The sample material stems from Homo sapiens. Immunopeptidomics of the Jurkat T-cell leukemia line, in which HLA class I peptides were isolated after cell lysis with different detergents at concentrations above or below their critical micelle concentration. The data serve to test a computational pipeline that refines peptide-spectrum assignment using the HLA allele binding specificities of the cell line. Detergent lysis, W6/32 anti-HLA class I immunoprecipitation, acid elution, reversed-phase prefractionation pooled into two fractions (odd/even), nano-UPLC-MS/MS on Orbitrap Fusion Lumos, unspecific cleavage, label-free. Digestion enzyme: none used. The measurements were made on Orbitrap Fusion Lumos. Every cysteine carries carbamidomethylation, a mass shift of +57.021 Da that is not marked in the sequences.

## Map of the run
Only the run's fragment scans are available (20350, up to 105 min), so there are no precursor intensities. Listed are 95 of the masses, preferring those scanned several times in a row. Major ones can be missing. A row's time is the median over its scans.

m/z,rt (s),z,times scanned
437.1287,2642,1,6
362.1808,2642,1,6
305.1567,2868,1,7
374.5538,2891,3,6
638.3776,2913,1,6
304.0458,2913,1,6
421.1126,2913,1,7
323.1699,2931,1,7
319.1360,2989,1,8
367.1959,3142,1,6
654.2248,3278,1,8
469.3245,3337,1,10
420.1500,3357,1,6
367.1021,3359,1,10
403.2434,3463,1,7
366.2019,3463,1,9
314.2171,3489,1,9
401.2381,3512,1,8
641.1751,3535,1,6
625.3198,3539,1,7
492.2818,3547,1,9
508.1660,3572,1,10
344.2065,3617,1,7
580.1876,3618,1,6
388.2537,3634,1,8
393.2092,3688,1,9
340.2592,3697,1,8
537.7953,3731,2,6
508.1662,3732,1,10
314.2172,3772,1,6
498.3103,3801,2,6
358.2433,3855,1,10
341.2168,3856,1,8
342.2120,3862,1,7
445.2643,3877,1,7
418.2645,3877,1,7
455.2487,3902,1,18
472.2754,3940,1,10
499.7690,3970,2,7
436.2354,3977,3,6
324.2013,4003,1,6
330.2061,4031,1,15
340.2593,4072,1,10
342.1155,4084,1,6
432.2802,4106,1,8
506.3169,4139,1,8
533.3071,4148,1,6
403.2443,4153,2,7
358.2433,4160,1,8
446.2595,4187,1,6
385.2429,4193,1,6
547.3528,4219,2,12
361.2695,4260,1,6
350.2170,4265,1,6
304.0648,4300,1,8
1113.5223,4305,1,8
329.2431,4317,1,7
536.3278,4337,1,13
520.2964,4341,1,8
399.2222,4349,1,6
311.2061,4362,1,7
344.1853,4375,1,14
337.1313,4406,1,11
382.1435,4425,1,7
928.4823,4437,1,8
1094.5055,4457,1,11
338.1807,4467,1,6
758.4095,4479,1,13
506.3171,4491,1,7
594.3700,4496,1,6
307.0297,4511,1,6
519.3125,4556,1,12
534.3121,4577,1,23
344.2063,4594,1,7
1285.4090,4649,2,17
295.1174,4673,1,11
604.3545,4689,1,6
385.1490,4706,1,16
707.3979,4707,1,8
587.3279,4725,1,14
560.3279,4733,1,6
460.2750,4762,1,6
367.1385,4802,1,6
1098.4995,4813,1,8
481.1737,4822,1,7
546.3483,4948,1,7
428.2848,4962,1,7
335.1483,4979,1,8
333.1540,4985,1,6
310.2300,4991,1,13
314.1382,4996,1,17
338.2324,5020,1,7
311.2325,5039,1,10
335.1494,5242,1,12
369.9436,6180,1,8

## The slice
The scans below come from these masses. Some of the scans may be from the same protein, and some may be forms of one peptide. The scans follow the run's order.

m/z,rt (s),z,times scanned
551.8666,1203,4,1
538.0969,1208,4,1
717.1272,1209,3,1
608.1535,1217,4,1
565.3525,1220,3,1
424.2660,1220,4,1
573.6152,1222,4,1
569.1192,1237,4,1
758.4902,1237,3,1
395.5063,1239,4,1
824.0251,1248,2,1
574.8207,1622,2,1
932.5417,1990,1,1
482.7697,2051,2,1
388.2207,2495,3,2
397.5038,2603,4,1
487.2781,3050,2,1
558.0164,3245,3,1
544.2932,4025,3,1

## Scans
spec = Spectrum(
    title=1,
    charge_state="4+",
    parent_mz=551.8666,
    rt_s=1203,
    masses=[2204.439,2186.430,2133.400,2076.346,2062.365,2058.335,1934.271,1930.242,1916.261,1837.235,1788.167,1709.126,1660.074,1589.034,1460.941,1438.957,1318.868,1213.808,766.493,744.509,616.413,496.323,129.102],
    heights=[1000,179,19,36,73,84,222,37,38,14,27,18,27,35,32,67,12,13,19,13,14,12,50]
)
Proposed peptides: {"AAKPKAAKPKAAKAKKAAAKKK": "confident, 98%"}
Annotated peaks: precursor at 2204.439; y19 at 1934.271; b21 at 2058.335; y20 at 2062.365; y14 at 1438.957; y1-H2O at 129.102; b20 at 1930.242; b16 at 1589.034; b15 at 1460.941; b17 at 1660.074; y21 at 2133.400; b8 at 766.493; y17 at 1709.126; y18 at 1837.235; y6 at 616.413; y7 at 744.509; y12 at 1213.808; b5 at 496.323

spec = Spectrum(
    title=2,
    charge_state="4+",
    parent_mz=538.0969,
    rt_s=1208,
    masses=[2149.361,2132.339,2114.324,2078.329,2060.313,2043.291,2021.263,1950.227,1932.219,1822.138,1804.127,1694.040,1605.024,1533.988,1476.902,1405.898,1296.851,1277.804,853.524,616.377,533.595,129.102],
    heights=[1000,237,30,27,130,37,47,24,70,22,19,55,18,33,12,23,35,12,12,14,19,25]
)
Proposed peptides: {"KAKKPAGATPKKAKKAAGAKKA": "confident, 99%"}
Annotated peaks: precursor at 2149.361; b21 at 2060.313; b20 at 1932.219; y18 at 1694.040; y21 at 2021.263; b21-NH3 at 2043.291; y13 at 1296.851; b15 at 1533.988; y20 at 1950.227; b14 at 1405.898; y19 at 1822.138; b19 at 1804.127; precursor-H2O++++ at 533.595; b16 at 1605.024; y7 at 616.377; b13 at 1277.804; b9 at 853.524

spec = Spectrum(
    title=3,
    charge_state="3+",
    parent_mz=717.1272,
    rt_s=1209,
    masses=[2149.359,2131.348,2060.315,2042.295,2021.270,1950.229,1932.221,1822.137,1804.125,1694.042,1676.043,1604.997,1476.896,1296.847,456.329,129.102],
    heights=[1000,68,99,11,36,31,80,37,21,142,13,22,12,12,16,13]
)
The same neutral mass as scan 2, in a different charge state and at about the same time. The peaks in common include scan 2's b19, b20, b21, y13, y18, y19, y20 and y21.
Proposed peptides: {"KAKKPAGATPKKAKKAAGAKKA": "probable, 85%"}
Annotated peaks: precursor at 2149.359; y18 at 1694.042; b21 at 2060.315; b20 at 1932.221; y19 at 1822.137; y21 at 2021.270; y20 at 1950.229; b19 at 1804.125; b4 at 456.329; y13 at 1296.847; b21-H2O at 2042.295

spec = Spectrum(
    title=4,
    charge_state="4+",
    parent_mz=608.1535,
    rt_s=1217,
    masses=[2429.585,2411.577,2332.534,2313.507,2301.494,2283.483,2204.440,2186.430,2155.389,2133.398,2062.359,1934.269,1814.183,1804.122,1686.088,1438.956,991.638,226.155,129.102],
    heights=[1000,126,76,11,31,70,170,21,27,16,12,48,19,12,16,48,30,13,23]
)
Against scan 1, the neutral mass is about 225.15 Da heavier. Recurring here: that scan's y14, y19, y20 and y21. Shifted by that mass: that scan's b8 to 991.638 (b10 here), b15 to 1686.088 (b17 here), b16 to 1814.183 (b18 here), b20 to 2155.389 (b22 here), b21 to 2283.483 (b23 here).
Proposed peptides: {"PKAAKPKAAKPKAAKAKKAAAKKK": "likely, 80%", "KPKAAKPKAAKPKAAKAKKAAAKK": "unlikely, 10%"}
The evidence is split between these peptides.
Annotated peaks, assuming the first: precursor at 2429.585; y22 at 2204.440; y23 at 2332.534; b23 at 2283.483; y14 at 1438.956; y19 at 1934.269; b10 at 991.638; b22 at 2155.389; y1-H2O at 129.102; b18 at 1814.183; b17 at 1686.088; y21 at 2133.398; b2 at 226.155; y20 at 2062.359

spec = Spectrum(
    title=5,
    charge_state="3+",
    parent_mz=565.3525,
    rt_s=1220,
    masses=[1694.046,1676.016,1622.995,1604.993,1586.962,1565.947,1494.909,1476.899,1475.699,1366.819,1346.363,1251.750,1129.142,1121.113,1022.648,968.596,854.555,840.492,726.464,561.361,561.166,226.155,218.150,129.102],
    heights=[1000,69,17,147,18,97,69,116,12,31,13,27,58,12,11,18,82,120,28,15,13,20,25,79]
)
Proposed peptides: {"KAGAAKAKKPAGATPKKA": "probable, 90%"}
Annotated peaks: precursor at 1694.046; b17 at 1604.993; y9 at 840.492; b16 at 1476.899; y17 at 1565.947; b9 at 854.555; y16 at 1494.909; b8 at 726.464; b14 at 1251.750; y2 at 218.150; y10 at 968.596; b11 at 1022.648

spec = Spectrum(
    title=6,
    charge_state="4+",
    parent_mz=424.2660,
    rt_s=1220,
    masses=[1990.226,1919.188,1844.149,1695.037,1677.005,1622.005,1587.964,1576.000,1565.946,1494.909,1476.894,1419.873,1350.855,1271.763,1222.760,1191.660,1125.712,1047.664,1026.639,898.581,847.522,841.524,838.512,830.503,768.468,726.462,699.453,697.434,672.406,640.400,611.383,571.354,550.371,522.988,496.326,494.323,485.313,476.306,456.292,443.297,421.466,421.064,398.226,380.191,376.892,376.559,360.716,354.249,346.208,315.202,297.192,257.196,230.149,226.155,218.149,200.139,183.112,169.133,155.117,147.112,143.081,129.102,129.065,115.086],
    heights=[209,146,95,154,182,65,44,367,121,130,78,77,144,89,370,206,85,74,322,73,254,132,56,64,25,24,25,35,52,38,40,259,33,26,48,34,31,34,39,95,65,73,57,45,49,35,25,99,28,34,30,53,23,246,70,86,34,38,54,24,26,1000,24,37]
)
The same neutral mass as scan 5, at another charge and at about the same time. Shared peaks include that scan's b8, b16, y2, y16 and y17.
Proposed peptides: {"KAGAAKAKKPAGATPKKA": "probable, 90%"}
Annotated peaks: precursor++ at 847.522; y16 at 1494.909; y17 at 1565.946; y4 at 443.297; b2 at 200.139; b16 at 1476.894; y15-H2O at 1419.873; y2 at 218.149; y7 at 672.406; b17-NH3 at 1587.964; y14+++ at 456.292; b2-NH3 at 183.112; b10++ at 476.306; b8 at 726.462

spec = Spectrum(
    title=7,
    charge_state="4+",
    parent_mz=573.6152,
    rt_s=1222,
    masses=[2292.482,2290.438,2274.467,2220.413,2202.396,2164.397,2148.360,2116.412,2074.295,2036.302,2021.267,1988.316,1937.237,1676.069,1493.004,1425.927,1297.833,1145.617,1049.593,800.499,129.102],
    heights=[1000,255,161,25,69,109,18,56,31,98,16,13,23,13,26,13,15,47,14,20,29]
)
Relative to scan 3, the neutral mass is about 142.07 Da heavier. Recurring here: scan 3's y21. Moved by the same mass: scan 3's b20 to 2074.295 (b22 here), b21 to 2202.396 (b23 here).
Proposed peptides: {"AAKAKKPAGATPKKAKKAAGAKKA": "possible, 60%"}
Annotated peaks: b23 at 2202.396; b22 at 2074.295; y23 at 2220.413; y21 at 2021.267; b17 at 1676.069

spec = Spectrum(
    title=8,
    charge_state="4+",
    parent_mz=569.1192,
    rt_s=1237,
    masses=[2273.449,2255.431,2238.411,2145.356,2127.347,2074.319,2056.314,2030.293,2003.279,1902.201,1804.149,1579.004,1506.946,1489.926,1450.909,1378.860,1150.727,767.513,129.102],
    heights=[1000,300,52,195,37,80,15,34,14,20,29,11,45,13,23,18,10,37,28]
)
Proposed peptides: {"KAAAKPKKATKSPAKPKAVKPK": "confident, 99%"}
Annotated peaks: precursor at 2273.449; y21 at 2145.356; y20 at 2074.319; b15 at 1506.946; y7 at 767.513; b21 at 2127.347; b20 at 2030.293; y17 at 1804.149; y1-H2O at 129.102; y14 at 1450.909; b19 at 1902.201; b14 at 1378.860; y20-H2O at 2056.314; y19 at 2003.279; b15-NH3 at 1489.926; y15 at 1579.004; y11 at 1150.727

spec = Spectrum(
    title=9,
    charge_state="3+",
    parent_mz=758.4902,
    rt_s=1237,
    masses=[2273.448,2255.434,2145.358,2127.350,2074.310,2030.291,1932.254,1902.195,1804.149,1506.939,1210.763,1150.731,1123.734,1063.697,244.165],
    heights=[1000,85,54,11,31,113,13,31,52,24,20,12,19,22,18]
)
The same neutral mass as scan 8, at another charge and at about the same time. Shared peaks include scan 8's b15, b19, b20, b21, y11, y17, y20 and y21.
Proposed peptides: {"KAAAKPKKATKSPAKPKAVKPK": "probable, 90%"}
Annotated peaks: precursor at 2273.448; b20 at 2030.291; y21 at 2145.358; y17 at 1804.149; y20 at 2074.310; b19 at 1902.195; b15 at 1506.939; y10 at 1063.697; b12 at 1210.763; b11 at 1123.734; y2 at 244.165; y18 at 1932.254; y11 at 1150.731; b21 at 2127.350

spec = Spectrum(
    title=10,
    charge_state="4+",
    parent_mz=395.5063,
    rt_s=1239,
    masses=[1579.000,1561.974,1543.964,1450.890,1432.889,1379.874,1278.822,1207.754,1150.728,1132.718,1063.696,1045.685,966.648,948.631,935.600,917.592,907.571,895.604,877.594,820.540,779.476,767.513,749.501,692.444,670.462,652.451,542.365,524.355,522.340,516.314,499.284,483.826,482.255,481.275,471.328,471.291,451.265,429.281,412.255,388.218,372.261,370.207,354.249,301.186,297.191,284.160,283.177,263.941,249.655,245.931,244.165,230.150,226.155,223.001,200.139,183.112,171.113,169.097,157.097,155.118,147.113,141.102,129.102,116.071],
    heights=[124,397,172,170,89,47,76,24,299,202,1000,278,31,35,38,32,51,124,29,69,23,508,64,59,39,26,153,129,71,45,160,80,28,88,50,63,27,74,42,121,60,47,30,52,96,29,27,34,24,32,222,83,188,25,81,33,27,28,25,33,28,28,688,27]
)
Compared with scan 8, the neutral mass is about 694.45 Da lighter. Shared peaks include that scan's y7 and y11. Shifted by that mass: that scan's b19 to 1207.754 (b12 here), b21 to 1432.889 (b14 here), y20 to 1379.874 (y13 here).
Proposed peptides: {"KATKSPAKPKAVKPK": "confident, 99%"}
Annotated peaks: y10 at 1063.696; y1-H2O at 129.102; y7 at 767.513; y11 at 1150.728; y2 at 244.165; y11-H2O at 1132.718; y2-H2O at 226.155; b5-NH3 at 499.284; y5 at 542.365; int PKAVK at 524.355; y8 at 895.604; precursor at 1579.000; int ATKS at 388.218; int PAK at 297.191; b14 at 1432.889; int TK at 230.150; b2 at 200.139; y9++ at 483.826; y12 at 1278.822; b4 at 429.281; int PAKPK at 522.340; y3 at 372.261; b3 at 301.186; y4 at 471.328; y13 at 1379.874; b5 at 516.314; b4-NH3 at 412.255; y6 at 670.462; b2-NH3 at 183.112; y9 at 966.648; y3-H2O at 354.249; b3-NH3 at 284.160; int PA-CO at 141.102; int PA at 169.097; y1 at 147.113; int AV at 171.113; b3-H2O at 283.177; b12 at 1207.754; b5-H2O++ at 249.655

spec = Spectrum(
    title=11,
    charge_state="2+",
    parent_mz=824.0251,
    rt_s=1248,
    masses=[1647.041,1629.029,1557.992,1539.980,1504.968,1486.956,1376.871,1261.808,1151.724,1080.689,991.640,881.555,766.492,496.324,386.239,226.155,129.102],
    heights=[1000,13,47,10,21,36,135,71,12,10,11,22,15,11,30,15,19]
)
Proposed peptides: {"AAKPKAAKPKAAKPKAA": "confident, 99%"}
Annotated peaks: precursor at 1647.041; y14 at 1376.871; b13 at 1261.808; b16 at 1557.992; b15 at 1486.956; y4 at 386.239; y9 at 881.555; y15 at 1504.968; b8 at 766.492; y12 at 1151.724; b10 at 991.640; b5 at 496.324; b16-H2O at 1539.980; y11 at 1080.689

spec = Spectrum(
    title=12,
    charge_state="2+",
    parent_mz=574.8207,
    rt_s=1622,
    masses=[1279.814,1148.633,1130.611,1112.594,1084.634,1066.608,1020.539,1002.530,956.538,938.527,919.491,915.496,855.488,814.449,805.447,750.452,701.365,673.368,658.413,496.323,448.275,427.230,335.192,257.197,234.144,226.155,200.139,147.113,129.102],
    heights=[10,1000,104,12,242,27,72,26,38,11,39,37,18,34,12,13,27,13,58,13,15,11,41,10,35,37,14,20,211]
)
Proposed peptides: {"KTNM(ox)PIITSK": "confident, 99%"}
Annotated peaks: precursor at 1148.633; y1-H2O at 129.102; y9 at 1020.539; y6 at 658.413; y3 at 335.192; y8 at 919.491; y9-CH4SO at 956.538; b8 at 915.496; y2 at 234.144; b7 at 814.449; b6 at 701.365; b9 at 1002.530; y1 at 147.113; y8-CH4SO at 855.488; y4 at 448.275; a6 at 673.368; b7-CH4SO at 750.452; y7 at 805.447; b4-CH4SO at 427.230; b9-CH4SO at 938.527

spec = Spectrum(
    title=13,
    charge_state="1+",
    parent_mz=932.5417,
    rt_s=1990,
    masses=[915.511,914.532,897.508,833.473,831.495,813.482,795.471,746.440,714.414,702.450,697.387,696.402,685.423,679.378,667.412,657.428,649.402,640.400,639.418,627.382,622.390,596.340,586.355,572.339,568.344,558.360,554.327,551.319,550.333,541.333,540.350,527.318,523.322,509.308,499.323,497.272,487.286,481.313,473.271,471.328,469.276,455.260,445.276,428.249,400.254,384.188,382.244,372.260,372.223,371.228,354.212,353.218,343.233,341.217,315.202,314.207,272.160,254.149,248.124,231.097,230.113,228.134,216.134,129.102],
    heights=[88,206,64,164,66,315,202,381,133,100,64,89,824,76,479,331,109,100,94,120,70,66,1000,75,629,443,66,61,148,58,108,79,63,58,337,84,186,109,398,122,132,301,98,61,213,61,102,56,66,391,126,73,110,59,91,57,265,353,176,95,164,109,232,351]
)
Proposed peptides: {"VSKGTLVQT": "confident, 99%"}
Annotated peaks: b6 at 586.355; b7 at 685.423; b6-H2O at 568.344; b7-H2O at 667.412; a6 at 558.360; b5 at 473.271; int GTLV at 371.228; y7 at 746.440; int GTL-H2O at 254.149; a7 at 657.428; b8 at 813.482; b5-H2O at 455.260; int GTL at 272.160; int SK at 216.134; int KGTL at 400.254; precursor-H2O at 914.532; b8-H2O at 795.471; y2 at 248.124; y8 at 833.473; y2-H2O at 230.113; b4-H2O at 354.212; int VQ at 228.134; a5 at 445.276; b3 at 315.202; precursor-NH3 at 915.511; b4 at 372.223; int LVQ at 341.217; int TLV at 314.207

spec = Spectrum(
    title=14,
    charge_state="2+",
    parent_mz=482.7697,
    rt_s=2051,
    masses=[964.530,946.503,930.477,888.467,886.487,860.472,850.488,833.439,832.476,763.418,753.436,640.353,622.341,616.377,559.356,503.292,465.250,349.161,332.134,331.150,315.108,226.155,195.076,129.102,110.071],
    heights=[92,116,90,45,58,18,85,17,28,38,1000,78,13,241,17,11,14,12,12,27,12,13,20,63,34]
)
Proposed peptides: {"NPHGARLSL": "confident, 99%"}
Annotated peaks: y7 at 753.436; y6 at 616.377; precursor at 964.530; y8 at 850.488; Imm-H at 110.071; y8-H2O at 832.476; b3-H2O at 331.150; b2-NH3 at 195.076; b8 at 833.439; y5 at 559.356; b3-NH3 at 332.134; b3 at 349.161

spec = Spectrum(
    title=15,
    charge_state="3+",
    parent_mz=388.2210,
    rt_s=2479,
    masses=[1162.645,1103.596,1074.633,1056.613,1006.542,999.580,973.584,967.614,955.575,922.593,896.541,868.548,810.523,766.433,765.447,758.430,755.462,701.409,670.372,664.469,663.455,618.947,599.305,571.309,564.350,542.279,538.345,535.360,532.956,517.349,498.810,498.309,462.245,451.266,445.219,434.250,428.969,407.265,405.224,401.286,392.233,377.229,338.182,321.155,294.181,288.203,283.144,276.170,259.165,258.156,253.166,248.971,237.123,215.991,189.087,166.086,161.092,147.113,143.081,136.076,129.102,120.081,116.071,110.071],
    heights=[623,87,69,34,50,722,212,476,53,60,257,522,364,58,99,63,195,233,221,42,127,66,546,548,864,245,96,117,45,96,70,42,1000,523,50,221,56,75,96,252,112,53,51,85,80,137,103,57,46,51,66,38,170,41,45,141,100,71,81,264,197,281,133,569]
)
Proposed peptides: {"RTFGHLLRY": "confident, 99%"}
Annotated peaks: b4 at 462.245; y4 at 564.350; precursor at 1162.645; Imm-H at 110.071; a5 at 571.309; b5 at 599.305; y3 at 451.266; Imm-F at 120.081; Imm-Y at 136.076; y5 at 701.409; a4 at 434.250; b3 at 405.224; y2-NH3 at 321.155; y6 at 758.430; a3 at 377.229; b2 at 258.156; y2 at 338.182; y8 at 1006.542; b4-NH3 at 445.219

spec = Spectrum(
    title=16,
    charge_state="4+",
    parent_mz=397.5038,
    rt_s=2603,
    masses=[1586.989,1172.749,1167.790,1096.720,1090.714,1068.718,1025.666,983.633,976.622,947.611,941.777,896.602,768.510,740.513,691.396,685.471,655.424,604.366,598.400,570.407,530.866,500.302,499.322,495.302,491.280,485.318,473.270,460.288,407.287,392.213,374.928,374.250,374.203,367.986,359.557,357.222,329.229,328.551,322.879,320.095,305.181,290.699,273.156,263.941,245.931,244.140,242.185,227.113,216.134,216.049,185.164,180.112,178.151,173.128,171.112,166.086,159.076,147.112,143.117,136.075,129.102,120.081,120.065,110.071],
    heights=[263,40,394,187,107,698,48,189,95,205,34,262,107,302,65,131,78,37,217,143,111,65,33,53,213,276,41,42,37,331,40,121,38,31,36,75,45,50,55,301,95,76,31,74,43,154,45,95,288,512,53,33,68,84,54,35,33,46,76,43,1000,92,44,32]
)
Proposed peptides: {"SRIKLGLKSLVSKGT": "possible, 50%", "SRIKLGIKSLVSKGT": "possible, 50%"}
Leucine and isoleucine cannot be told apart here.
Annotated peaks, assuming the first: a10 at 1068.718; y4 at 392.213; a7 at 740.513; b4 at 485.318; precursor at 1586.989; b8 at 896.602; b5 at 598.400; y5 at 491.280; b9 at 983.633; b10 at 1096.720; b2 at 244.140; a5 at 570.407; b7 at 768.510; y3 at 305.181; b2-NH3 at 227.113; b6 at 655.424; b5-H2O++ at 290.699; b3 at 357.222; y7 at 691.396; y10++ at 495.302; b9+++ at 328.551; a3 at 329.229; y1 at 120.065; y5-H2O at 473.270; y4-H2O at 374.203; y6 at 604.366; y2-H2O at 159.076; int SKG at 273.156

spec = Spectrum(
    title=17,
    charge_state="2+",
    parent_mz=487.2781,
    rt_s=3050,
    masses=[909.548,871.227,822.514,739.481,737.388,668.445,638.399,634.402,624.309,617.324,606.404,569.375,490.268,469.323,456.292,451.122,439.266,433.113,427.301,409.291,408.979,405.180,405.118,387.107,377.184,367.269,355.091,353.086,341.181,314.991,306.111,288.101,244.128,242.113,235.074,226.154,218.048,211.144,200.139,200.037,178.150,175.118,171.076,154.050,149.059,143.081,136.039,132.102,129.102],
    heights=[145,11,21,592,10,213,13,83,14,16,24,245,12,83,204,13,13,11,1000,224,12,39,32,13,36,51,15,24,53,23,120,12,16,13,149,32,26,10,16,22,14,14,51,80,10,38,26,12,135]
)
Proposed peptides: {"SM(ox)AVLPLAR": "confident, 99%"}
Annotated peaks: y7 at 739.481; y5 at 569.375; y6 at 668.445; y4 at 456.292; b2 at 235.074; b3 at 306.111; b4-CH4SO at 341.181; b2-CH4SO at 171.076; b4 at 405.180; a4 at 377.184; y8-CH4SO at 822.514; y1 at 175.118; y4-NH3 at 439.266; b3-CH4SO at 242.113; b3-H2O at 288.101

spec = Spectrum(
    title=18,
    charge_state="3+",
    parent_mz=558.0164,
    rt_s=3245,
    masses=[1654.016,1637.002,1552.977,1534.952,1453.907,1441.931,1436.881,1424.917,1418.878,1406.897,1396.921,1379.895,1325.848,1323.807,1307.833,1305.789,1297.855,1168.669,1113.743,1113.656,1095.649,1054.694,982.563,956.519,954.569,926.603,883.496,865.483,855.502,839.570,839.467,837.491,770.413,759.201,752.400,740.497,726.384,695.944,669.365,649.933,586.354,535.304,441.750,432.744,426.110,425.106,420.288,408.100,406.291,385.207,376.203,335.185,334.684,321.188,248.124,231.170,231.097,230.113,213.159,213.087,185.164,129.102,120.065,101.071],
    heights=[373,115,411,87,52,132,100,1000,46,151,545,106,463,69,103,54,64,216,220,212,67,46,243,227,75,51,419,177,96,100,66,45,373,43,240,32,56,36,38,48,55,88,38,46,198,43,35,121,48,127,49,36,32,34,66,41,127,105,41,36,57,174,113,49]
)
Proposed peptides: {"KLGLKSLVSKGTLVQT": "possible, 45%", "KLGIKSLVSKGTLVQT": "possible, 45%"}
Leucine and isoleucine cannot be told apart here.
Annotated peaks, assuming the first: b14 at 1424.917; a14 at 1396.921; b13 at 1325.848; b15 at 1552.977; b14-H2O at 1406.897; y2-NH3 at 231.097; y1 at 120.065; y2-H2O at 230.113; b13-H2O at 1307.833; b8 at 839.570; b15-H2O at 1534.952; y2 at 248.124; a13 at 1297.855; b9 at 926.603; Imm-Q at 101.071; b10 at 1054.694; b8++ at 420.288; b7 at 740.497

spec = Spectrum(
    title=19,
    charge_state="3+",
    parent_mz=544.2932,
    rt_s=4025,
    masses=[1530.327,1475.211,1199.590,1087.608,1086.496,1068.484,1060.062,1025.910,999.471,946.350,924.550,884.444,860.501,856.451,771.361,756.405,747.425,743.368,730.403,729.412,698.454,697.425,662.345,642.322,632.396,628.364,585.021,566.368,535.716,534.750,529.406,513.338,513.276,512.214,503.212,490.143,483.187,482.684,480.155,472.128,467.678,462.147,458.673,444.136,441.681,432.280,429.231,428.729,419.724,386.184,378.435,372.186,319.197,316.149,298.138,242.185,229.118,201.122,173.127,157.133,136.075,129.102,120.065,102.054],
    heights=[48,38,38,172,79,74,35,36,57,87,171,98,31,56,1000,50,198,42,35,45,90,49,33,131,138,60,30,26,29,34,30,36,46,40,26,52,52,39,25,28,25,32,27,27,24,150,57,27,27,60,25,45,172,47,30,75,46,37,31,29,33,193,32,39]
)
Proposed peptides: {"AIRGDEELDSLIKAT": "confident, 99%"}
Annotated peaks: b7 at 771.361; y7 at 747.425; y3 at 319.197; y4 at 432.280; y6 at 632.396; b6 at 642.322; b8 at 884.444; b10 at 1086.496; int IK at 242.185; b10-H2O at 1068.484; b7++ at 386.184; b9 at 999.471; int LDSL at 429.231; a8 at 856.451; b14++ at 756.405; int LDS at 316.149; b5 at 513.276; int LD at 229.118; y7-H2O at 729.412; a7 at 743.368; y1-H2O at 102.054; b11 at 1199.590; int SL at 201.122; y7-NH3 at 730.403; b10-H2O++ at 534.750; y1 at 120.065; y8 at 860.501; int SL-CO at 173.127; int LDS-H2O at 298.138; a2 at 157.133

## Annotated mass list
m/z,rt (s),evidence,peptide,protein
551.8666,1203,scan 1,AAKPKAAKPKAAKAKKAAAKKK,H1-5
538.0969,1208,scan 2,KAKKPAGATPKKAKKAAGAKKA,H1-5
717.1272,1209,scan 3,KAKKPAGATPKKAKKAAGAKKA,H1-5
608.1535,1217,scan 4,PKAAKPKAAKPKAAKAKKAAAKKK (uncertain),"H1-5, if the peptide is right"
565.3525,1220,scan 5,KAGAAKAKKPAGATPKKA,H1-5
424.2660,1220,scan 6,KAGAAKAKKPAGATPKKA,H1-5
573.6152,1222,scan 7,AAKAKKPAGATPKKAKKAAGAKKA (uncertain),"H1-5, if the peptide is right"
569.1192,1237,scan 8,KAAAKPKKATKSPAKPKAVKPK,H1-5
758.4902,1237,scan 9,KAAAKPKKATKSPAKPKAVKPK,H1-5
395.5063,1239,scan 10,KATKSPAKPKAVKPK,H1-5
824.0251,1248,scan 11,AAKPKAAKPKAAKPKAA,H1-5
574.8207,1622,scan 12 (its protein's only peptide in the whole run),KTNM(ox)PIITSK,TSEN2 (rests on one peptide)
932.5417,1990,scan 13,VSKGTLVQT,H1-5 (or a close relative)
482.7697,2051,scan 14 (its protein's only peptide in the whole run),NPHGARLSL,TTC4 (rests on one peptide)
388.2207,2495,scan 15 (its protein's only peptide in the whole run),RTFGHLLRY,PSMD2 (rests on one peptide)
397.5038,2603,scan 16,SRIKLGLKSLVSKGT (I or L uncertain),H1-5 (or a close relative)
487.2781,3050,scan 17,SM(ox)AVLPLAR,MYO7B
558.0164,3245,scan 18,KLGLKSLVSKGTLVQT (I or L uncertain),H1-5 (or a close relative)
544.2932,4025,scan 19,AIRGDEELDSLIKAT,H2AZ1 (or a close relative)

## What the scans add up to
- Scans 1, 2, 3, 5, 6, 8, 9, 10, 11, 13, 16 and 18: 9 peptides of Histone H1.5 (H1-5, P16401). These scans cover residues 81-99, 125-151 and 178-226 of its 226 residues. 3 of the peptides could also come from a close relative. Scans 4 and 7 may belong here too.